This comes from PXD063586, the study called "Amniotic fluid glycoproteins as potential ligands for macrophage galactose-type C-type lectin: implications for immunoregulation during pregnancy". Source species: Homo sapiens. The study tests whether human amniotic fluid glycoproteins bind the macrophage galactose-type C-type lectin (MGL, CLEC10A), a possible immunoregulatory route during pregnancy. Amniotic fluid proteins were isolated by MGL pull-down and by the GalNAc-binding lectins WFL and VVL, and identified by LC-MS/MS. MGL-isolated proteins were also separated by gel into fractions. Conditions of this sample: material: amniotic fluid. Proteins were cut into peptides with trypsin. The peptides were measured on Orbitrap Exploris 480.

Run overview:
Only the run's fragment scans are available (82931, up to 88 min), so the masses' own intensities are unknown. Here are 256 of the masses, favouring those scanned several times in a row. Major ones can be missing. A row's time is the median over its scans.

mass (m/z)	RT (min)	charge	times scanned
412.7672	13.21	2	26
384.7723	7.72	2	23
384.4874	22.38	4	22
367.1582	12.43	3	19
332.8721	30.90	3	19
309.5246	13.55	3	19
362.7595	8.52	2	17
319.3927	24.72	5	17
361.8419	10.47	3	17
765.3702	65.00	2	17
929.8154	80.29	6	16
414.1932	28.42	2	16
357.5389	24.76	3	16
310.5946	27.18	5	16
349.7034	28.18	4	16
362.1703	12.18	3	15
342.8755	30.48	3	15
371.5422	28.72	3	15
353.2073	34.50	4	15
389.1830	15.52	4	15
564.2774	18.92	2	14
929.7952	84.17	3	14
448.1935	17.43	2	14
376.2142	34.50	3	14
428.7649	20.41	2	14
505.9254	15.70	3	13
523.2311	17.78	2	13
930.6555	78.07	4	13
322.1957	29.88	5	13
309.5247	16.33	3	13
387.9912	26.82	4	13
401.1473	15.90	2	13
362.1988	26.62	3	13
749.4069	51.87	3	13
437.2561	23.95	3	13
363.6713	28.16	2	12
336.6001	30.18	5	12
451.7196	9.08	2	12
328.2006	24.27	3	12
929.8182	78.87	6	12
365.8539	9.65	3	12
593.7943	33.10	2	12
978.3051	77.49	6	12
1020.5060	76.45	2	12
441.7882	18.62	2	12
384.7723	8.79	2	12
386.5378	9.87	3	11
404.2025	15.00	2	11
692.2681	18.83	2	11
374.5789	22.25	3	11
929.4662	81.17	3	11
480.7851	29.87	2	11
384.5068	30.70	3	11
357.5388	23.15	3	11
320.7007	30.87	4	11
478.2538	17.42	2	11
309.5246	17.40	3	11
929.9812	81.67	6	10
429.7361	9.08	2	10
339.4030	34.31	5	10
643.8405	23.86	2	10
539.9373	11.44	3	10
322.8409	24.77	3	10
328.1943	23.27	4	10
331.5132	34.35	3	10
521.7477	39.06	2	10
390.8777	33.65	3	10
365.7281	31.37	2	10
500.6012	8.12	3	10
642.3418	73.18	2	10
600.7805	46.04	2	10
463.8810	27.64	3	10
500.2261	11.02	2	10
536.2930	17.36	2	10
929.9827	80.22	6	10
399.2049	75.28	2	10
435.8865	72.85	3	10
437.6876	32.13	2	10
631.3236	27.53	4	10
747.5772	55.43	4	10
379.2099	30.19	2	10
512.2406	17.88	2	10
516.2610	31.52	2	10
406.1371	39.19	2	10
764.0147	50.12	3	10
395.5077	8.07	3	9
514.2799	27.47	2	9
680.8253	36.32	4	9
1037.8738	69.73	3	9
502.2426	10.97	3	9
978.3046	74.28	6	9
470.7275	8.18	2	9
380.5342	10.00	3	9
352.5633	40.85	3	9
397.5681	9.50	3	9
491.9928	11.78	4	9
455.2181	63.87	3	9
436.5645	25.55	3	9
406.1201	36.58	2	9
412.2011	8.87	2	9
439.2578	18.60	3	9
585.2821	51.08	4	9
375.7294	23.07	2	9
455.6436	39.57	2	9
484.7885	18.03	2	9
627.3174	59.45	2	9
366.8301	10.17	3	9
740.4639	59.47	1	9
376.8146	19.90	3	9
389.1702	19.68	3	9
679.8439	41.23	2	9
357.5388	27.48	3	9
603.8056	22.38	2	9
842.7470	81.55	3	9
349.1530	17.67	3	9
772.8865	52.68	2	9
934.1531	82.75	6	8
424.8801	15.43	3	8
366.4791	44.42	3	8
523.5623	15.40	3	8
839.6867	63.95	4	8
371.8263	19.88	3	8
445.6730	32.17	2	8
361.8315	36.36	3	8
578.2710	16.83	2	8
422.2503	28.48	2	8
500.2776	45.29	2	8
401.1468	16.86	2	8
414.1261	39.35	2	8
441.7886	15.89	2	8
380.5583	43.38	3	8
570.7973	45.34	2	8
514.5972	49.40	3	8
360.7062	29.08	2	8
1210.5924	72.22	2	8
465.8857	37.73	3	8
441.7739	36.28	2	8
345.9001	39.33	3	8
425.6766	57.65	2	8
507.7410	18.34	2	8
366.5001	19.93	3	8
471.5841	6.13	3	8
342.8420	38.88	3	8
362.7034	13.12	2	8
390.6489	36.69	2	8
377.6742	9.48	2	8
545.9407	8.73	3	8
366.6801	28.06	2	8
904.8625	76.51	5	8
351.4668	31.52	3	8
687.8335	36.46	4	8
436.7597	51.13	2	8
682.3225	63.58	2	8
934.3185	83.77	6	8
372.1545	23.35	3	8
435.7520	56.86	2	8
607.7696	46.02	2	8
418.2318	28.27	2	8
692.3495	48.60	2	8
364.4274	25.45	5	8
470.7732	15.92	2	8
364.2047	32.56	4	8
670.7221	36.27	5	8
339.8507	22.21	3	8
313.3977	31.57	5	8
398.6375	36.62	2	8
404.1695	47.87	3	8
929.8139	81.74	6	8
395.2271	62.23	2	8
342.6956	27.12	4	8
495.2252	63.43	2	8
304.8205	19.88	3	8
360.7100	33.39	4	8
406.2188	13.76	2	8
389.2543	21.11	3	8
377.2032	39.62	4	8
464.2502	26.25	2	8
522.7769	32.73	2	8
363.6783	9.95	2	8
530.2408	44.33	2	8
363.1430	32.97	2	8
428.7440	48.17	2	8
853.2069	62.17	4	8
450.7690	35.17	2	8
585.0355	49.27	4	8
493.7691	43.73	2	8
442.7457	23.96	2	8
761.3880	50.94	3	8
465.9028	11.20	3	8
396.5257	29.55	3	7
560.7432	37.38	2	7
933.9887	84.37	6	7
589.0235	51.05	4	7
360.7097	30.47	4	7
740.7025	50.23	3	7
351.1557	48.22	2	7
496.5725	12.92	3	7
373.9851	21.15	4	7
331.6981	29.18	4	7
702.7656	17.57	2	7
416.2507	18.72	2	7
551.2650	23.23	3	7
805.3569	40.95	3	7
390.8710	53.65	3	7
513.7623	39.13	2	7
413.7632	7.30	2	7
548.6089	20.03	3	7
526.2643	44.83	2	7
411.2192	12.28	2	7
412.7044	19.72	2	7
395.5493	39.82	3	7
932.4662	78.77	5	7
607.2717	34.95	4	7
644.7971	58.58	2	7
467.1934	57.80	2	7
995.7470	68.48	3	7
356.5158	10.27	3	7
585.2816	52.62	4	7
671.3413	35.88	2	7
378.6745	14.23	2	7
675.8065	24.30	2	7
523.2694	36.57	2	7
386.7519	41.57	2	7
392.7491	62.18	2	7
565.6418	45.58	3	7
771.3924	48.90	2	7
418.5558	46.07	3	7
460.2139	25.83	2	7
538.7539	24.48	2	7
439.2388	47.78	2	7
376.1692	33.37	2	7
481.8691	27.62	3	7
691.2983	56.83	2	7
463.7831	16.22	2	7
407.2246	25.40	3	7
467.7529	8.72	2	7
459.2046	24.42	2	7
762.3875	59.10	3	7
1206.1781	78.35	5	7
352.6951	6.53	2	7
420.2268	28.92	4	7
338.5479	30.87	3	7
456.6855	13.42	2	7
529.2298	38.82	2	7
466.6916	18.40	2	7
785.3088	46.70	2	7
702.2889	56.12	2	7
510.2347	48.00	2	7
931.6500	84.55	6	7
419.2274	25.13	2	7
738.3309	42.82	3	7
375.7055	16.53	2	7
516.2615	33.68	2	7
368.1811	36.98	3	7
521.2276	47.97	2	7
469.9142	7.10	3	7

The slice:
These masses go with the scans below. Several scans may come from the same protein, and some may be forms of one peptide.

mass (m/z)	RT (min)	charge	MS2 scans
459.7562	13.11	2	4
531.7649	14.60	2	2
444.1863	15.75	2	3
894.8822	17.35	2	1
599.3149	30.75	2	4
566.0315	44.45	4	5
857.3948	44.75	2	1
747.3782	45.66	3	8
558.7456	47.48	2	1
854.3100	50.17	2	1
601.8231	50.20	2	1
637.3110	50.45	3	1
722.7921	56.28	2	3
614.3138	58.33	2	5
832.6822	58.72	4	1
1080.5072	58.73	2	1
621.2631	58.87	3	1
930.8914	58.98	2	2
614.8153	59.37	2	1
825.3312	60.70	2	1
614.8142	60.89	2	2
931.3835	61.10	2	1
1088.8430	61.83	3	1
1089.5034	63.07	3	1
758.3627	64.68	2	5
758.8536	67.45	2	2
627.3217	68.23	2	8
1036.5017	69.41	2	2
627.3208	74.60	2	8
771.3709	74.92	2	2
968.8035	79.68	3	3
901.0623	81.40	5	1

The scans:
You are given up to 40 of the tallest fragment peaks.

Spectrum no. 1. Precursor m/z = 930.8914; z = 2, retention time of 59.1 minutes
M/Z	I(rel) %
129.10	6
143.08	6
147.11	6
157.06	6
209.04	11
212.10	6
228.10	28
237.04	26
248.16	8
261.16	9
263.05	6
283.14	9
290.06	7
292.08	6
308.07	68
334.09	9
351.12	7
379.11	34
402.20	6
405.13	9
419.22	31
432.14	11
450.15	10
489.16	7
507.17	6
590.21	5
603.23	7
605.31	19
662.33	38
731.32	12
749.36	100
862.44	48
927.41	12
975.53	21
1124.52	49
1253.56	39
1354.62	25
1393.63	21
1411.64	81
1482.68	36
Peak assignments: 147.11 is y1 +K | 248.16 is y2 +T | 419.22 is y4 +GN | 605.31 is y5 +W | 662.33 is y6 +G | 749.36 is y7 +S | 862.44 is y8 +I | 975.53 is y9 +L | 1124.52 is y10 +C[Methylthio] | 1253.56 is y11 +E | 1354.62 is y12 +T | 1411.64 is y13 +G | 1482.68 is y14 +A | 237.04 is b2 +SC[Methylthio] | 308.07 is b3 +A | 379.11 is b4 +A | 450.15 is b5 +A | 507.17 is b6 +G | 129.10 is y1-H2O | 402.20 is y4-NH3 | 1393.63 is y13-H2O | 290.06 is b3-H2O | 432.14 is b5-H2O | 489.16 is b6-H2O | 590.21 is b7-H2O | 209.04 is a2 | 143.08 is internal AA | 292.08 is internal C[Methylthio]AA
Shortlist:
  SC[Methylthio]AAAGTEC[Methylthio]LISGWGNTK (high)
Protein: Trypsin (P00761, Sus scrofa), a common contaminant

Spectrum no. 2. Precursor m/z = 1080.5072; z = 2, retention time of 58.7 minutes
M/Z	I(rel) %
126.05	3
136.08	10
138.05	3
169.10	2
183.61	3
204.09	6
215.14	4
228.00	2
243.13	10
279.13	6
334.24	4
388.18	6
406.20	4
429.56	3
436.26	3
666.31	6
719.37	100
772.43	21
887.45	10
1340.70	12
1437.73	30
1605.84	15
Peak assignments: 772.43 is y7 | 887.45 is y8 +N[Deamidated] | 1340.70 is y12 | 1437.73 is y13 +P | 719.37 is y13 2+ | 1605.84 is y15 +PA | 243.13 is b2 +EI | 406.20 is b3 +Y | 388.18 is b3-H2O | 215.14 is a2 | 169.10 is internal PA | 436.26 is internal PPQI | 666.31 is internal PPQIDN[Deamidated] | 136.08 is immonium Y
Shortlist:
  EIYC[Methylthio]PAPPQIDN[Deamidated]GIIQGER (fairly high)
Protein: Complement decay-accelerating factor (CD55, P08174)

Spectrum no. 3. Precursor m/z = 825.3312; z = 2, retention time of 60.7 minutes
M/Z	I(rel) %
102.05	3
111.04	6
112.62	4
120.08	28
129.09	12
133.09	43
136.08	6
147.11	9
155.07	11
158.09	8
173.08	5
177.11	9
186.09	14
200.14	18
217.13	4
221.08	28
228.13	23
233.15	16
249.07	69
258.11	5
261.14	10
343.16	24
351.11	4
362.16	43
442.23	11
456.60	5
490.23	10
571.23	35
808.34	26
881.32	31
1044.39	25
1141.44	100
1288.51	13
Peak assignments: 147.11 is y1 +K | 490.23 is y5 | 881.32 is y9 | 1044.39 is y10 +Y | 1141.44 is y11 +P | 571.23 is y11 2+ | 1288.51 is y12 +F | 249.07 is b2 +C[Methylthio]V | 362.16 is b3 +L | 221.08 is a2 | 158.09 is internal QG-CO | 186.09 is internal QG | 120.08 is immonium F | 136.08 is immonium Y
Shortlist:
  C[Methylthio]VLFPYGGC[Methylthio]QGN[Deamidated]GNK (low)
  C[Methylthio]VLFPYGGC[Methylthio]QGNGN[Deamidated]K (very low)
Protein: Protein AMBP (AMBP, P02760)

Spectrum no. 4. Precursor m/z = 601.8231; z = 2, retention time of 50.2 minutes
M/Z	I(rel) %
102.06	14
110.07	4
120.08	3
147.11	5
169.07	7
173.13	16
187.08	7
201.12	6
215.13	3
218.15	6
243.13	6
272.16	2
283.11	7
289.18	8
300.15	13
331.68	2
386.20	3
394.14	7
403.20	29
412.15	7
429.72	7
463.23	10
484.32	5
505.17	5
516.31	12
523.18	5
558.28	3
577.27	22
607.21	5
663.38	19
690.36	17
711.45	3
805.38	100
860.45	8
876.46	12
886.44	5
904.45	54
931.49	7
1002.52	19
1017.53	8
Peak assignments: 484.32 is y4 | 711.45 is y6 +NL | 860.45 is y7 +C[Methylthio] | 931.49 is y8 +A | 1002.52 is y9 +A | 201.12 is b2 +TV | 272.16 is b3 +A | 173.13 is a2
Shortlist:
  TVAAC[Methylthio]NLPIVR (fairly high)
Protein: Protein AMBP (AMBP, P02760)

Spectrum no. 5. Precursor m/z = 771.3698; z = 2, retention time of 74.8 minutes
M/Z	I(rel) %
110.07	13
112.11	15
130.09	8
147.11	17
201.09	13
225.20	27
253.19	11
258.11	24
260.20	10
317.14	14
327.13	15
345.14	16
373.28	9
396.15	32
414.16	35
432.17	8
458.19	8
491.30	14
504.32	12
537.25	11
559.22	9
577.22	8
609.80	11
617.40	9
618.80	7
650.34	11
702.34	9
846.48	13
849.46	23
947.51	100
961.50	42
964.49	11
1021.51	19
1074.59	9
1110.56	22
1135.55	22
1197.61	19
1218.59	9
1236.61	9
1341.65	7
Peak assignments: 147.11 is y1 +K | 260.20 is y2 +L | 537.25 is y4 +QC[Methylthio] | 650.34 is y5 +L | 947.51 is y8 +PSL | 1110.56 is y9 +Y | 1197.61 is y10 +S | 1341.65 is y12 +GS | 201.09 is b2 +[Delta:H(2)C(2)]-SS | 258.11 is b3 +G | 345.14 is b4 +S | 432.17 is b5 +S | 130.09 is y1-NH3 | 327.13 is b4-H2O | 414.16 is b5-H2O | 577.22 is b6-H2O | 317.14 is a4
Shortlist:
  [Delta:H(2)C(2)]-SSGSSYPSLLQC[Methylthio]LK (medium)
Protein: Trypsin (P00761, Sus scrofa), a common contaminant, if the peptide is right

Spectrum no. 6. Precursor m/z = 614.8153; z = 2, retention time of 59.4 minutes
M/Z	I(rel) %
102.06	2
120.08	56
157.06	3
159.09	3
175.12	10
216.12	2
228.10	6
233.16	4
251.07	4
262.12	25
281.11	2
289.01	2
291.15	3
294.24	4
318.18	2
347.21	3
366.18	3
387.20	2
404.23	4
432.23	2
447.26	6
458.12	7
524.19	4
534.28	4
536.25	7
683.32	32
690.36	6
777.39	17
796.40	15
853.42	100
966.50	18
Peak assignments: no ion series assigned
Shortlist: unassigned

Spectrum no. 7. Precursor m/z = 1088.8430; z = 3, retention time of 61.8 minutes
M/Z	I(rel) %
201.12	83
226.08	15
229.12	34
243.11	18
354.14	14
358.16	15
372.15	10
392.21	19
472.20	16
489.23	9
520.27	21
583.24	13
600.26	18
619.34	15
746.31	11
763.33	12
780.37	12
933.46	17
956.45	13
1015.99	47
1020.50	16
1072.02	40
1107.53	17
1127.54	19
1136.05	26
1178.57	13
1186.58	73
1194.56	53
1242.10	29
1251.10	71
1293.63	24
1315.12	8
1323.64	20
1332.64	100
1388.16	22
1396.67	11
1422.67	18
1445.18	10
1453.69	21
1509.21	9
Peak assignments: 392.21 is y4 | 619.34 is y6 +VQ | 933.46 is y9 +GQE | 1020.50 is y10 +S | 1107.53 is y11 +S | 1194.56 is y12 +S | 1293.63 is y13 +V | 1422.67 is y14 +E | 780.37 is y15 2+ +H | 1015.99 is y19 2+ | 229.12 is b2 +DI | 358.16 is b3 +E | 600.26 is b5 +NQ | 763.33 is b6 +Y | 956.45 is y18-H2O 2+ | 1127.54 is y21-H2O 2+ | 1178.57 is y22-NH3 2+ | 1388.16 is y25-H2O 2+ | 1445.18 is y26-H2O 2+ | 583.24 is b5-NH3 | 746.31 is b6-NH3 | 201.12 is a2 | 243.11 is internal NQ | 354.14 is internal ENQ-H2O | 372.15 is internal ENQ
Shortlist:
  DIENQYETQITQIEHEVSSSGQEVQSSAK (high)
Protein: Keratin, type I cytoskeletal 9 (KRT9, P35527) (or a close relative), a common contaminant

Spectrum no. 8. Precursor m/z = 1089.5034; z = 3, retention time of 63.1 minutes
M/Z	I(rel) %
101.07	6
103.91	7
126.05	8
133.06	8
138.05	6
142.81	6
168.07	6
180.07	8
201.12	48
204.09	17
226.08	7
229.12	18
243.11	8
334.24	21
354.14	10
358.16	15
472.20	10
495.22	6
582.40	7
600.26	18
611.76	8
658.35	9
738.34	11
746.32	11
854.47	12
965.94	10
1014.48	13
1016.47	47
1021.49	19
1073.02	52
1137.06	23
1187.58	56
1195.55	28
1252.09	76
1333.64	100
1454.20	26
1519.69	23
Peak assignments: 1021.49 is y10 | 1195.55 is y12 +SS | 965.94 is y18 2+ | 1016.47 is y19 2+ +T | 1073.02 is y20 2+ +I | 1137.06 is y21 2+ +Q | 1187.58 is y22 2+ +T | 1252.09 is y23 2+ +E | 1333.64 is y24 2+ +Y | 229.12 is b2 +DI | 358.16 is b3 +E | 472.20 is b4 +N | 600.26 is b5 +Q | 201.12 is a2 | 243.11 is internal NQ | 495.22 is internal EHEV | 101.07 is immonium Q
Shortlist:
  DIENQYETQITQIEHEVSSSGQ[Deamidated]EVQSSAK selected as M+1 (fairly high)
Protein: Keratin, type I cytoskeletal 9 (KRT9, P35527) (or a close relative), a common contaminant

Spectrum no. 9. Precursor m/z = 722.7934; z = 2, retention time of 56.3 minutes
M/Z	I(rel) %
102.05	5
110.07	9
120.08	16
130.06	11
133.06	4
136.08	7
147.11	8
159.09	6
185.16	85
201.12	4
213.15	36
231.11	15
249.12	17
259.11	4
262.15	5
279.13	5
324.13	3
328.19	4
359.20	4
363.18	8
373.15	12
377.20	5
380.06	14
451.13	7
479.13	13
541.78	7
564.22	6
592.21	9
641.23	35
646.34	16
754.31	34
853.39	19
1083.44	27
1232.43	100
Peak assignments: 147.11 is y1 +K | 377.20 is y3 +ET | 641.23 is y5 +C[Methylthio]D | 754.31 is y6 +I | 853.39 is y7 +V | 1083.44 is y9 +DD | 1232.43 is y10 +C[Methylthio] | 592.21 is b5 | 359.20 is y3-H2O | 185.16 is a2 | 328.19 is internal DVI | 380.06 is internal C[Methylthio]DD | 479.13 is internal C[Methylthio]DDV | 102.05 is immonium E
Shortlist:
  VLC[Methylthio]DDVIC[Methylthio]DETK (high)
Protein: Collagen alpha-1(I) chain (COL1A1, P02452)

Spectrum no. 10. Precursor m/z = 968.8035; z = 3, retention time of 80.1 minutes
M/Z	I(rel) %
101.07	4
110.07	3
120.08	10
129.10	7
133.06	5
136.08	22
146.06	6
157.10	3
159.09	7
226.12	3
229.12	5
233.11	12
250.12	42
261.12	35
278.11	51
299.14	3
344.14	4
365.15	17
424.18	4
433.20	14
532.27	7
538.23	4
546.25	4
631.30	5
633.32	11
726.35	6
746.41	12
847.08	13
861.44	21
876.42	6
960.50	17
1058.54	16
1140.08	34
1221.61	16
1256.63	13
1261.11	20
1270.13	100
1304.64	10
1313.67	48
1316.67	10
Peak assignments: 433.20 is y4 | 532.27 is y5 +V | 633.32 is y6 +T | 746.41 is y7 +L | 861.44 is y8 +D | 960.50 is y9 +V | 1316.67 is y12 +DQI | 1058.54 is y19 2+ | 1140.08 is y20 2+ +Y | 1221.61 is y21 2+ +Y | 1270.13 is y22 2+ +P | 1313.67 is y23 2+ +S | 278.11 is b2 +NY | 365.15 is b3 +S | 129.10 is y1-H2O | 1261.11 is y22-H2O 2+ | 1304.64 is y23-H2O 2+ | 250.12 is a2 | 157.10 is internal VG | 229.12 is internal ID | 538.23 is internal PYYN | 101.07 is immonium Q | 136.08 is immonium Y
Shortlist:
  NYSPYYNTIDDLKDQIVDLTVGN[Deamidated]NK selected as M+1 (fairly high)
Protein: Keratin, type I cytoskeletal 9 (KRT9, P35527) (or a close relative), a common contaminant

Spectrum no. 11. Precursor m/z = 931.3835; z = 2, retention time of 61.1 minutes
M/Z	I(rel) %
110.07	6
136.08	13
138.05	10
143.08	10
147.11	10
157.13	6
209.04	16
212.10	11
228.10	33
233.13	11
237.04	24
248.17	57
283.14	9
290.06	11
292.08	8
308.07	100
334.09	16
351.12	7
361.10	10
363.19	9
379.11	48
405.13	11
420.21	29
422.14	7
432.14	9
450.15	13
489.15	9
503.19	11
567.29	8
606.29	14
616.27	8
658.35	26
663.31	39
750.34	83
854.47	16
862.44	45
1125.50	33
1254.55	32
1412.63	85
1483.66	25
Against scan 1, this peptide measures about 0.98 Da heavier. The peaks in common include scan 1's b2, b3, b4, b5 and y1. Shifted by that mass: that scan's y4 to 420.21, y5 to 606.29, y6 to 663.31, y7 to 750.34, y10 to 1125.50.
Peak assignments: 147.11 is y1 +K | 363.19 is y3 +N[Deamidated]T | 420.21 is y4 +G | 606.29 is y5 +W | 663.31 is y6 +G | 750.34 is y7 +S | 1125.50 is y10 +C[Methylthio]LI | 1254.55 is y11 +E | 1483.66 is y14 +AGT | 237.04 is b2 +SC[Methylthio] | 308.07 is b3 +A | 379.11 is b4 +A | 450.15 is b5 +A | 290.06 is b3-H2O | 361.10 is b4-H2O | 432.14 is b5-H2O | 489.15 is b6-H2O | 209.04 is a2 | 351.12 is a4 | 143.08 is internal AA | 292.08 is internal C[Methylthio]AA
Shortlist:
  SC[Methylthio]AAAGTEC[Methylthio]LISGWGN[Deamidated]TK (high)
Protein: Trypsin (P00761, Sus scrofa), a common contaminant

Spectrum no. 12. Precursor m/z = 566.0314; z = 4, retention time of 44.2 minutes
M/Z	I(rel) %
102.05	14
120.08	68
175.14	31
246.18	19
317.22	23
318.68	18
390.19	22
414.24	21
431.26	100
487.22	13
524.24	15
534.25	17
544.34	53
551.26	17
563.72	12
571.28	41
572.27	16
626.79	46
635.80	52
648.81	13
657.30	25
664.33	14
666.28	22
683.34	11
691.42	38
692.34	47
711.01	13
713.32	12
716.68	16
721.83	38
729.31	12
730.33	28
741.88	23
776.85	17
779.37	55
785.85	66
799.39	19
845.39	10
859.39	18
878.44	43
Peak assignments: 551.26 is y4 | 664.33 is y5 +L | 779.37 is y6 +D | 390.19 is y6 2+ | 571.28 is y9 2+ +YKA | 635.80 is y10 2+ +Q[Deamidated] | 692.34 is y11 2+ +L | 878.44 is b8 | 741.88 is b13 2+ | 799.39 is b14 2+ +D | 626.79 is y10-H2O 2+ | 683.34 is y11-H2O 2+ | 102.05 is immonium E
Shortlist:
  KAYGLQ[Deamidated]SELQ[Deamidated]YKADLAWM[Oxidation]K (very low)
Protein: Nebulin-related-anchoring protein (NRAP, Q86VF7), if the peptide is right

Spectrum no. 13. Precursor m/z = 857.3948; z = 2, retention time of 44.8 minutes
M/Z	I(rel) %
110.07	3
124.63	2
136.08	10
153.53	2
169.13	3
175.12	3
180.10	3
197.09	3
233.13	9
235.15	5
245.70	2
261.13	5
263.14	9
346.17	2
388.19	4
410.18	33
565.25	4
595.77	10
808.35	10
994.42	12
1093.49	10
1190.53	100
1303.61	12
Peak assignments: 175.12 is y1 +R | 565.25 is y4 +QC[Methylthio]I | 808.35 is y6 +QD | 994.42 is y8 +AD | 1093.49 is y9 +V | 1190.53 is y10 +P | 595.77 is y10 2+ | 1303.61 is y11 +L | 263.14 is b2 +YV | 410.18 is b3 +M[Oxidation] | 235.15 is a2 | 233.13 is internal M[Oxidation]L-CO | 261.13 is internal M[Oxidation]L | 136.08 is immonium Y
Shortlist:
  YVM[Oxidation]LPVADQDQC[Methylthio]IR selected as M+1 (high)
Protein: Haptoglobin (HP, P00738)

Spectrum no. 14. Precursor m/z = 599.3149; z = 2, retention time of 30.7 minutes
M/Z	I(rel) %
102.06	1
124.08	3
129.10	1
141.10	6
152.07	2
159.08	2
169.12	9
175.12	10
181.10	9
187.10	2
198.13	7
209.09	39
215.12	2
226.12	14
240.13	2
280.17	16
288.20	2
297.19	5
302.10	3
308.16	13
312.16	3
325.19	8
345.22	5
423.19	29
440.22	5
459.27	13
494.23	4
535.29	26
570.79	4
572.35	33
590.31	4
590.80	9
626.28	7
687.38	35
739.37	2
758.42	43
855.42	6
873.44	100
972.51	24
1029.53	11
Peak assignments: 175.12 is y1 +R | 288.20 is y2 +L | 345.22 is y3 +G | 459.27 is y4 +N | 572.35 is y5 +I | 687.38 is y6 +D | 758.42 is y7 +A | 440.22 is b4 | 626.28 is b6 +AD | 739.37 is b7 +I | 423.19 is b4-NH3 | 494.23 is b5-NH3 | 590.31 is parent-H2O 2+ | 590.80 is parent-NH3 2+ | 102.06 is immonium E
Shortlist:
  [Delta:H(2)C(2)]-QGVEADINGLR (low)
Protein: Keratin, type I cytoskeletal 15 (KRT15, P19012) (or a close relative), a common contaminant, if the peptide is right

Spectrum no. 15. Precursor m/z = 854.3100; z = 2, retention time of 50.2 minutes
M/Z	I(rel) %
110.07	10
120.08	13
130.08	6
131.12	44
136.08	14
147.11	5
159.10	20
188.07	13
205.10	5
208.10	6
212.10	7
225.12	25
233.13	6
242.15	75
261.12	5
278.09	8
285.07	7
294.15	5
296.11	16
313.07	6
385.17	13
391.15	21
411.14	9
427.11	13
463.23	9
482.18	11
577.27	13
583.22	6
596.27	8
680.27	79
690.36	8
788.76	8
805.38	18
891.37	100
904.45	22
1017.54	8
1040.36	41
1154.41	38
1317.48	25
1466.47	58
Peak assignments: 147.11 is y1 +K | 296.11 is y2 +C[Methylthio] | 411.14 is y3 +D | 482.18 is y4 +A | 583.22 is y5 +T | 680.27 is y6 +P | 891.37 is y8 +PN | 1040.36 is y9 +C[Methylthio] | 1154.41 is y10 +N | 1317.48 is y11 +Y | 1466.47 is y12 +C[Methylthio] | 242.15 is b2 +LQ | 391.15 is b3 +C[Methylthio] | 788.76 is y13-H2O 2+ | 225.12 is b2-NH3 | 212.10 is internal PN | 285.07 is internal C[Methylthio]Y-CO | 313.07 is internal C[Methylthio]Y | 385.17 is internal PTAD | 427.11 is internal C[Methylthio]YN | 596.27 is internal PNPTAD | 136.08 is immonium Y
Shortlist:
  LQC[Methylthio]YNC[Methylthio]PNPTADC[Methylthio]K (high)
Protein: CD59 glycoprotein (CD59, P13987)

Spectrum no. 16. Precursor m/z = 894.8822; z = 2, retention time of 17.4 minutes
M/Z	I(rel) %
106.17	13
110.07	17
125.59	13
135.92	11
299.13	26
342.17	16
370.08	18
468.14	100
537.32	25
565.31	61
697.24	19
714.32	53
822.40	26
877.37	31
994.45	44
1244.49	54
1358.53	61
Peak assignments: 822.40 is y8 | 994.45 is y10 +GD | 1244.49 is y12 +TC[Methylthio] | 1358.53 is y13 +N | 299.13 is b3-H2O
Shortlist:
  TTNLNTC[Methylthio]GDSAETASTR selected as M+1 (fairly high)
Protein: Pantetheinase (VNN1, O95497)

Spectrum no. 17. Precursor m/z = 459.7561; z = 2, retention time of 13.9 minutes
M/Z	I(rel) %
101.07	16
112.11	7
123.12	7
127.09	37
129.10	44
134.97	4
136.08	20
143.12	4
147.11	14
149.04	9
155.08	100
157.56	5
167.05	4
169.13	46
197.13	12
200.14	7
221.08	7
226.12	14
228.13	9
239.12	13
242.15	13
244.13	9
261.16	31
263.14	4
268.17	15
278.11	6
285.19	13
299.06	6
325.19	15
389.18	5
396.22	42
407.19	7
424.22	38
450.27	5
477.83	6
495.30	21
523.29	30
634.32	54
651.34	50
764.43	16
Peak assignments: 147.11 is y1 +K | 261.16 is y2 +N | 424.22 is y3 +Y | 523.29 is y4 +V | 651.34 is y5 +Q | 764.43 is y6 +L | 155.08 is b2 +[Delta:H(2)C(2)]-AG | 268.17 is b3 +L | 396.22 is b4 +Q | 495.30 is b5 +V | 129.10 is y1-H2O | 244.13 is y2-NH3 | 407.19 is y3-NH3 | 634.32 is y5-NH3 | 127.09 is a2 | 200.14 is internal QV-CO | 228.13 is internal QV | 242.15 is internal LQ | 263.14 is internal VY | 278.11 is internal YN | 101.07 is immonium Q | 136.08 is immonium Y
Shortlist:
  [Delta:H(2)C(2)]-AGLQVYNK (fairly high)
Protein: CD59 glycoprotein (CD59, P13987)

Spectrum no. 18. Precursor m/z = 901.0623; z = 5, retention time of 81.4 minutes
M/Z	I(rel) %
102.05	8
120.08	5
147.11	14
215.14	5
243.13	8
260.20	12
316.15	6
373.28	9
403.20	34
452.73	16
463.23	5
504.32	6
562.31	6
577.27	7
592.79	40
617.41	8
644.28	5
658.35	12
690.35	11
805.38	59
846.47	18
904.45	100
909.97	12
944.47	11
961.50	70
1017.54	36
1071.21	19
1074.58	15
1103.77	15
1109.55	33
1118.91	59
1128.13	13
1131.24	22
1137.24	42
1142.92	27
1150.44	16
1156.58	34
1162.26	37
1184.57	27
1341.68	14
Peak assignments: 147.11 is y1 +K | 260.20 is y2 +I | 373.28 is y3 +L | 504.32 is y4 +M | 617.41 is y5 +I | 846.47 is y7 +ND | 961.50 is y8 +D | 1074.58 is y9 +L | 909.97 is y16 2+ | 1162.26 is y31 3+ | 463.23 is b4 | 577.27 is b5 +N | 690.35 is b6 +I | 805.38 is b7 +D | 403.20 is b7 2+ | 904.45 is b8 +V | 452.73 is b8 2+ | 1017.54 is b9 +L | 1109.55 is b30 3+ | 944.47 is y8-NH3 | 215.14 is internal IT | 243.13 is internal LE | 644.28 is internal PNFNGN | 102.05 is immonium E | 120.08 is immonium F
Shortlist:
  [Delta:H(2)C(2)]-LGEHNIDVLEGNEQFINAAKIITHPNFNGNTLDNDIMLIK (very low)
Protein: Trypsin (P00761, Sus scrofa), a common contaminant, if the peptide is right

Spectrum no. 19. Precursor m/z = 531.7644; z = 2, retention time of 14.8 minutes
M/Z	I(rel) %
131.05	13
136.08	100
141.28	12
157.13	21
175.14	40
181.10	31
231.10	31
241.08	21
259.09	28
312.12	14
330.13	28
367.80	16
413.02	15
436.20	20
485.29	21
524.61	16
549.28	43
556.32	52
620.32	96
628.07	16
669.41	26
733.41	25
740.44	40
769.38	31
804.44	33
Peak assignments: 436.20 is y3 +M[Oxidation]NR | 549.28 is y4 +L | 620.32 is y5 +A | 733.41 is y6 +L | 804.44 is y7 +A | 259.09 is b2 +EE | 330.13 is b3 +A | 485.29 is y4-CH4SO | 556.32 is y5-CH4SO | 241.08 is b2-H2O | 312.12 is b3-H2O | 231.10 is a2
Shortlist:
  EEALALM[Oxidation]NR (high)
Protein: Pantetheinase (VNN1, O95497)

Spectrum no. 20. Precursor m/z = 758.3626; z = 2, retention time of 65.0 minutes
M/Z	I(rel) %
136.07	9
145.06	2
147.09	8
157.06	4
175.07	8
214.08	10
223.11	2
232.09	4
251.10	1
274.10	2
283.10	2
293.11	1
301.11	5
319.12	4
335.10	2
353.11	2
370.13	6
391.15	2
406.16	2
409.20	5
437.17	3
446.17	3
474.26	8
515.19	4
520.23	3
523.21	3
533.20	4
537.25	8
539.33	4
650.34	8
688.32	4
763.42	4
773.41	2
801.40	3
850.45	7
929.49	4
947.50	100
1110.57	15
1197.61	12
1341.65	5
Peak assignments: 409.20 is y3 +C[Methylthio]LK | 537.25 is y4 +Q | 650.34 is y5 +L | 763.42 is y6 +L | 850.45 is y7 +S | 947.50 is y8 +P | 474.26 is y8 2+ | 1110.57 is y9 +Y | 1197.61 is y10 +S | 1341.65 is y12 +GS | 175.07 is b2 +SS | 232.09 is b3 +G | 319.12 is b4 +S | 406.16 is b5 +S | 520.23 is y4-NH3 | 929.49 is y8-H2O | 157.06 is b2-H2O | 214.08 is b3-H2O | 301.11 is b4-H2O | 145.06 is internal SG | 223.11 is internal SY-CO | 251.10 is internal SY | 391.15 is internal LQC[Methylthio] | 688.32 is internal PSLLQC[Methylthio] | 136.07 is immonium Y
Shortlist:
  SSGSSYPSLLQC[Methylthio]LK (high)
Protein: Trypsin (P00761, Sus scrofa), a common contaminant

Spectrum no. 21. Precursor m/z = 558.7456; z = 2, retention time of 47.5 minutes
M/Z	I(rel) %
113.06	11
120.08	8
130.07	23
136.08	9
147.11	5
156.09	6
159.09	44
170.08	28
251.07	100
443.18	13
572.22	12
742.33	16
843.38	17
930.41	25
Peak assignments: 147.11 is y1 +K | 443.18 is y3 +FC[Methylthio] | 572.22 is y4 +E | 742.33 is y6 +AV | 843.38 is y7 +T | 930.41 is y8 +S | 120.08 is immonium F | 159.09 is immonium W
Shortlist:
  WSTAVEFC[Methylthio]K (high)
Protein: Complement decay-accelerating factor (CD55, P08174)

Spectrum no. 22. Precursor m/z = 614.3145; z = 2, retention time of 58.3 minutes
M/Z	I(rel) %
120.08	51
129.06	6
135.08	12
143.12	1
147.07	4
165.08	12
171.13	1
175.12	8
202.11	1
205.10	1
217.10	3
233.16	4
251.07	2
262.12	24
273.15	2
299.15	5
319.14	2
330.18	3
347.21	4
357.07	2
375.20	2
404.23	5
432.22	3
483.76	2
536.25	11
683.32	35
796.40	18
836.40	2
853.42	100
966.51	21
Peak assignments: no ion series assigned
Shortlist: unidentified

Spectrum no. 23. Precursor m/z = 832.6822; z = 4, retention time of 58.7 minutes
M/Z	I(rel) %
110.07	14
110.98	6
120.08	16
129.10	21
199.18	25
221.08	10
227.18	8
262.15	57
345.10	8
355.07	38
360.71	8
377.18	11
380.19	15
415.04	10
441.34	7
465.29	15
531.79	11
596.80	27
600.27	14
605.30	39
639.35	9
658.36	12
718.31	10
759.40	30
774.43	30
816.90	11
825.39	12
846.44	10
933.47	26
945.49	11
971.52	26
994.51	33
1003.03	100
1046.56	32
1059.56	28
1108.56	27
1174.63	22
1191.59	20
Peak assignments: 262.15 is y2 +SR | 377.18 is y3 +N[Deamidated] | 759.40 is y7 | 846.44 is y8 +S | 933.47 is y9 +S | 1046.56 is y10 +L | 1174.63 is y11 +K | 774.43 is y14 2+ +M[Oxidation]LI | 945.49 is y17 2+ +NDI | 1003.03 is y18 2+ +D | 1059.56 is y19 2+ +L | 227.18 is b2 +II | 465.29 is b4 +TH | 994.51 is b9 | 1108.56 is b10 +N | 605.30 is b11 2+ +T | 658.36 is b6-H2O | 1191.59 is b11-H2O | 596.80 is b11-NH3 2+ | 825.39 is b15-NH3 2+ | 199.18 is a2 | 345.10 is internal DND | 110.07 is immonium H | 120.08 is immonium F
Shortlist:
  IITHPNFNGNTLDNDIM[Oxidation]LIKLSSPATLN[Deamidated]SR selected as M+1 (fairly high)
Protein: Trypsin (P00761, Sus scrofa), a common contaminant

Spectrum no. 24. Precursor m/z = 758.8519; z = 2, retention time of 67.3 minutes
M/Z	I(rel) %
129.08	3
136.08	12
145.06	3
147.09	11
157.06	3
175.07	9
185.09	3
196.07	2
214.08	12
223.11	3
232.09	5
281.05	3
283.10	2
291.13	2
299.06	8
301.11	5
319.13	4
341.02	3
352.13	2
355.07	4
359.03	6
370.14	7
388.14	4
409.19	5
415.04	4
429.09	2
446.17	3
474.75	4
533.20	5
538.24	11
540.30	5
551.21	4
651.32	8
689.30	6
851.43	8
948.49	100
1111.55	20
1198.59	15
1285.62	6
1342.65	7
Against scan 20, the neutral mass is about 0.98 Da heavier. Recurring here: that scan's b2, b3, b4 and y3. Moved by the same mass, divided by the ion's charge: scan 20's y4 to 538.24, y5 to 651.32, y7 to 851.43, y8 to 948.49, y8 2+ to 474.75.
Peak assignments: 409.19 is y3 +C[Methylthio]LK | 538.24 is y4 +Q[Deamidated] | 651.32 is y5 +L | 851.43 is y7 +SL | 948.49 is y8 +P | 474.75 is y8 2+ | 1111.55 is y9 +Y | 1198.59 is y10 +S | 1285.62 is y11 +S | 1342.65 is y12 +G | 175.07 is b2 +SS | 232.09 is b3 +G | 319.13 is b4 +S | 157.06 is b2-H2O | 214.08 is b3-H2O | 301.11 is b4-H2O | 388.14 is b5-H2O | 551.21 is b6-H2O | 291.13 is a4 | 145.06 is internal SG | 185.09 is internal PS | 540.30 is internal PSLLQ[Deamidated] | 689.30 is internal PSLLQ[Deamidated]C[Methylthio] | 136.08 is immonium Y
Shortlist:
  SSGSSYPSLLQ[Deamidated]C[Methylthio]LK (high)
Protein: Trypsin (P00761, Sus scrofa), a common contaminant

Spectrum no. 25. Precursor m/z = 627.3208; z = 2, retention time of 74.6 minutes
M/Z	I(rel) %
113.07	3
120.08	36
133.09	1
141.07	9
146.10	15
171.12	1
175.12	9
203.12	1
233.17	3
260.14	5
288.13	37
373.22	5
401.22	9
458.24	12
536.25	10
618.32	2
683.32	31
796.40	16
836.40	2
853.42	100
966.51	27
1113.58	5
Peak assignments: 175.12 is y1 +R | 796.40 is y6 | 853.42 is y7 +G | 1113.58 is y9 +IF | 141.07 is b1 +[Delta:H(2)C(2)]-N | 401.22 is b3 +IF | 458.24 is b4 +G | 836.40 is y7-NH3 | 113.07 is a1 | 373.22 is a3 | 618.32 is parent-H2O 2+ | 120.08 is immonium F
Shortlist:
  [Delta:H(2)C(2)]-NIFGRYSSQR (very low)
  [Delta:H(2)C(2)]-NFIGRYSSQR (very low)
Protein: CDK5 regulatory subunit-associated protein 3 (CDK5RAP3, Q96JB5), if the peptide is right

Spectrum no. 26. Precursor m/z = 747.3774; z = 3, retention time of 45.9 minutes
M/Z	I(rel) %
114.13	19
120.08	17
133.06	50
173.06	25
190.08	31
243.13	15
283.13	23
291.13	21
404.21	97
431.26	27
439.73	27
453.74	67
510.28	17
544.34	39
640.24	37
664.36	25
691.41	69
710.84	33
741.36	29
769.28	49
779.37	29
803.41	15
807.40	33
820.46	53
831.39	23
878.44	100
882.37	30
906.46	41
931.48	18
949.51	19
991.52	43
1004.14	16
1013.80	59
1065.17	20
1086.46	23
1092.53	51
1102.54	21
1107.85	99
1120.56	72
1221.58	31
Peak assignments: no ion series assigned
Shortlist: no reliable match

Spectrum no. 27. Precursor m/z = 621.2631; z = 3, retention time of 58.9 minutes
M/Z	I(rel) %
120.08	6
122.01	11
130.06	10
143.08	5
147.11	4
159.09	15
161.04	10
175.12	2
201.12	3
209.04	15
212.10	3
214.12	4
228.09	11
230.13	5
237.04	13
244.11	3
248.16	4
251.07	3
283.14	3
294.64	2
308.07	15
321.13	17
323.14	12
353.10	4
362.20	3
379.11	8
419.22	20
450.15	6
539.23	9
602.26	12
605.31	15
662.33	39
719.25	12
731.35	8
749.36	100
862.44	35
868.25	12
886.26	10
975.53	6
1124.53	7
Peak assignments: 147.11 is y1 +K | 248.16 is y2 +T | 362.20 is y3 +N | 419.22 is y4 +G | 605.31 is y5 +W | 662.33 is y6 +G | 749.36 is y7 +S | 862.44 is y8 +I | 975.53 is y9 +L | 1124.53 is y10 +C[Methylthio] | 237.04 is b2 +SC[Methylthio] | 308.07 is b3 +A | 379.11 is b4 +A | 450.15 is b5 +A | 886.26 is b9 | 294.64 is y5-NH3 2+ | 731.35 is y7-H2O | 719.25 is b8-H2O | 868.25 is b9-H2O | 209.04 is a2 | 143.08 is internal AA | 201.12 is internal IS | 214.12 is internal AAA | 244.11 is internal GW | 159.09 is immonium W
Shortlist:
  SC[Methylthio]AAAGTEC[Methylthio]LISGWGNTK selected as M+1 (high)
Protein: Trypsin (P00761, Sus scrofa), a common contaminant

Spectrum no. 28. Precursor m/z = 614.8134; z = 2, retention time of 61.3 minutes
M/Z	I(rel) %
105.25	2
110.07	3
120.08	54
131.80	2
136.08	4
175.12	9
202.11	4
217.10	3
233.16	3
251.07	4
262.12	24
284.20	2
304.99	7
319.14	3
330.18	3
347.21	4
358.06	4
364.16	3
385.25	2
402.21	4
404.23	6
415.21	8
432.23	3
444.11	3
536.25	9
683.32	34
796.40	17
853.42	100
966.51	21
Peak assignments: no ion series assigned
Shortlist: unassigned

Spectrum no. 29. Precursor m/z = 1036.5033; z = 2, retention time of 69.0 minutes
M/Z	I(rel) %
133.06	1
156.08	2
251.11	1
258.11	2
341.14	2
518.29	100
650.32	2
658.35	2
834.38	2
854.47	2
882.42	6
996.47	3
Peak assignments: no ion series assigned
Shortlist: not identified

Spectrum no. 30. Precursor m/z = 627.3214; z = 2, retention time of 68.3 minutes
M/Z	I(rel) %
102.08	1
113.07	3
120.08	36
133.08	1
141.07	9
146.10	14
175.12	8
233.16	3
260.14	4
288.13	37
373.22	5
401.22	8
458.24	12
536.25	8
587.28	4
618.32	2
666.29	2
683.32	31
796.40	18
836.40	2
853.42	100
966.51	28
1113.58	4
Peak assignments: 175.12 is y1 +R | 796.40 is y6 | 853.42 is y7 +G | 1113.58 is y9 +IF | 141.07 is b1 +[Delta:H(2)C(2)]-N | 401.22 is b3 +IF | 458.24 is b4 +G | 836.40 is y7-NH3 | 113.07 is a1 | 373.22 is a3 | 618.32 is parent-H2O 2+ | 120.08 is immonium F
Shortlist:
  [Delta:H(2)C(2)]-NIFGRYSSQR (very low)
  [Delta:H(2)C(2)]-NFIGRYSSQR (very low)
Protein: CDK5 regulatory subunit-associated protein 3 (CDK5RAP3, Q96JB5), if the peptide is right

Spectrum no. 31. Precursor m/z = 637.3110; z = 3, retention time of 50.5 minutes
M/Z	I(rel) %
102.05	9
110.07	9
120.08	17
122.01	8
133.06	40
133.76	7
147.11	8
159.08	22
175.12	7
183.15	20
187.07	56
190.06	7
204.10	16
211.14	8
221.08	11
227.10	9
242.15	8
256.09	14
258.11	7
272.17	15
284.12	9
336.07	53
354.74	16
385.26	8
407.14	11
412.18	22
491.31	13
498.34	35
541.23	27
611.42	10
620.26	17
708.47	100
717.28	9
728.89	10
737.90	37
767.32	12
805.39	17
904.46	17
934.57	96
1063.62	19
Peak assignments: 175.12 is y1 +R | 272.17 is y2 +P | 385.26 is y3 +I | 498.34 is y4 +L | 611.42 is y5 +I | 708.47 is y6 +P | 354.74 is y6 2+ | 934.57 is y8 +PE | 1063.62 is y9 +E | 737.90 is y13 2+ | 187.07 is b2 +GE | 336.07 is b3 +C[Methylthio] | 728.89 is y13-H2O 2+ | 183.15 is internal PI-CO | 211.14 is internal PI | 227.10 is internal EP | 258.11 is internal EQ | 284.12 is internal PGE | 412.18 is internal PGEQ | 541.23 is internal PGEQE | 102.05 is immonium E
Shortlist:
  GEC[Methylthio]VPGEQEPEPILIPR selected as M+1 (high)
Protein: Protein AMBP (AMBP, P02760)

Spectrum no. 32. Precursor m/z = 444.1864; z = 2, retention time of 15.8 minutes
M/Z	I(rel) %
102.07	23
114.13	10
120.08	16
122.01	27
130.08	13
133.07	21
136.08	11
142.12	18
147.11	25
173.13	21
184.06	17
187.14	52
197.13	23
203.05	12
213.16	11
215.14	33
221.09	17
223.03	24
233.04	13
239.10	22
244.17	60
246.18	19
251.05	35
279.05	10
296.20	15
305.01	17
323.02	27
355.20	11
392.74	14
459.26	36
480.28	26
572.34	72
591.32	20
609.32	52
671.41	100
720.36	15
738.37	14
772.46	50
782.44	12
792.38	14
Peak assignments: 147.11 is y1 +K | 246.18 is y2 +V | 480.28 is y4 +SF | 609.32 is y5 +E | 738.37 is y6 +E | 279.05 is b2 +C[Methylthio]E | 130.08 is y1-NH3 | 591.32 is y5-H2O | 720.36 is y6-H2O | 122.01 is a1 | 251.05 is a2 | 120.08 is immonium F
Shortlist:
  C[Methylthio]EESFVK (high)
Protein: Complement decay-accelerating factor (CD55, P08174) (or a close relative)

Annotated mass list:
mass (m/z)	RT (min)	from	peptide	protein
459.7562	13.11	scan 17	[Delta:H(2)C(2)]-AGLQVYNK	CD59
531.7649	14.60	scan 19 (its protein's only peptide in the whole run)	EEALALM[Oxidation]NR	VNN1 (rests on one peptide)
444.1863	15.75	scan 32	C[Methylthio]EESFVK	CD55 (or a close relative)
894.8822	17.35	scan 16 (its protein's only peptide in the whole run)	TTNLNTC[Methylthio]GDSAETASTR selected as M+1	VNN1 (rests on one peptide)
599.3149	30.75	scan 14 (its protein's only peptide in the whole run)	[Delta:H(2)C(2)]-QGVEADINGLR (uncertain)	KRT15 (or a close relative), a contaminant, if the peptide is right (rests on one peptide)
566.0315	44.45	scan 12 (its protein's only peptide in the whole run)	KAYGLQ[Deamidated]SELQ[Deamidated]YKADLAWM[Oxidation]K (only a guess)	NRAP, if the peptide is right (rests on one peptide)
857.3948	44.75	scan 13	YVM[Oxidation]LPVADQDQC[Methylthio]IR selected as M+1	HP
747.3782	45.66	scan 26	unassigned	-
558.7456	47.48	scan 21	WSTAVEFC[Methylthio]K	CD55
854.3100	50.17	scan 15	LQC[Methylthio]YNC[Methylthio]PNPTADC[Methylthio]K	CD59
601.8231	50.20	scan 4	TVAAC[Methylthio]NLPIVR	AMBP
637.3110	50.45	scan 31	GEC[Methylthio]VPGEQEPEPILIPR selected as M+1	AMBP
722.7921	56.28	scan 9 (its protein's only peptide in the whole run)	VLC[Methylthio]DDVIC[Methylthio]DETK	COL1A1 (rests on one peptide)
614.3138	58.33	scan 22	unassigned	-
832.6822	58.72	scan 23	IITHPNFNGNTLDNDIM[Oxidation]LIKLSSPATLN[Deamidated]SR selected as M+1	Trypsin (P00761) of Sus scrofa, a contaminant
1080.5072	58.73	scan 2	EIYC[Methylthio]PAPPQIDN[Deamidated]GIIQGER	CD55
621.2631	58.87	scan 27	SC[Methylthio]AAAGTEC[Methylthio]LISGWGNTK selected as M+1	Trypsin (P00761) of Sus scrofa, a contaminant
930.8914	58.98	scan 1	SC[Methylthio]AAAGTEC[Methylthio]LISGWGNTK	Trypsin (P00761) of Sus scrofa, a contaminant
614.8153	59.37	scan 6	unassigned	-
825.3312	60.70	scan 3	C[Methylthio]VLFPYGGC[Methylthio]QGN[Deamidated]GNK (site uncertain)	AMBP
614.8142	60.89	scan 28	unassigned	-
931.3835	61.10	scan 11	SC[Methylthio]AAAGTEC[Methylthio]LISGWGN[Deamidated]TK	Trypsin (P00761) of Sus scrofa, a contaminant
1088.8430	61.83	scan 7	DIENQYETQITQIEHEVSSSGQEVQSSAK	KRT9 (or a close relative), a contaminant
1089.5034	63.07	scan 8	DIENQYETQITQIEHEVSSSGQ[Deamidated]EVQSSAK selected as M+1	KRT9 (or a close relative), a contaminant
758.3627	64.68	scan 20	SSGSSYPSLLQC[Methylthio]LK	Trypsin (P00761) of Sus scrofa, a contaminant
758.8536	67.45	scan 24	SSGSSYPSLLQ[Deamidated]C[Methylthio]LK	Trypsin (P00761) of Sus scrofa, a contaminant
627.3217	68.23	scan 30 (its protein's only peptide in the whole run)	[Delta:H(2)C(2)]-NIFGRYSSQR (only a guess)	CDK5RAP3, if the peptide is right (rests on one peptide)
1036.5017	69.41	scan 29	unassigned	-
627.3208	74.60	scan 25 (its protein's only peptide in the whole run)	[Delta:H(2)C(2)]-NIFGRYSSQR (only a guess)	CDK5RAP3, if the peptide is right (rests on one peptide)
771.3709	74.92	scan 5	[Delta:H(2)C(2)]-SSGSSYPSLLQC[Methylthio]LK (uncertain)	Trypsin (P00761) of Sus scrofa, a contaminant, if the peptide is right
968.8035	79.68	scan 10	NYSPYYNTIDDLKDQIVDLTVGN[Deamidated]NK selected as M+1	KRT9 (or a close relative), a contaminant
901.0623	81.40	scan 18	[Delta:H(2)C(2)]-LGEHNIDVLEGNEQFINAAKIITHPNFNGNTLDNDIMLIK (only a guess)	Trypsin (P00761) of Sus scrofa, a contaminant, if the peptide is right

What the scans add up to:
- Scans 1, 11, 20, 23, 24 and 27: 3 peptides of Trypsin (P00761, Sus scrofa), a common contaminant. These scans cover residues 78-107 and 116-147 of its 231 residues. Scans 5 and 18 may belong here too.
- Scans 2, 21 and 32: 3 peptides of Complement decay-accelerating factor (CD55, P08174). These scans cover residues 65-71, 151-159 and 222-240 of its 381 residues. 1 of the peptides could also come from a close relative.
- Scans 3, 4 and 31: 3 peptides of Protein AMBP (AMBP, P02760). These scans cover residues 186-202, 283-293 and 312-326 of its 352 residues.
- Scans 7, 8 and 10: 2 peptides of Keratin, type I cytoskeletal 9 (KRT9, P35527), a common contaminant. These scans cover residues 200-224 and 340-368 of its 623 residues.
- Scans 15 and 17: 2 peptides of CD59 glycoprotein (CD59, P13987). These scans cover residues 26-39 and 56-63 of its 128 residues.
- Scans 16 and 19: 2 peptides of Pantetheinase (VNN1, O95497). These scans cover residues 47-55 and 405-421 of its 513 residues.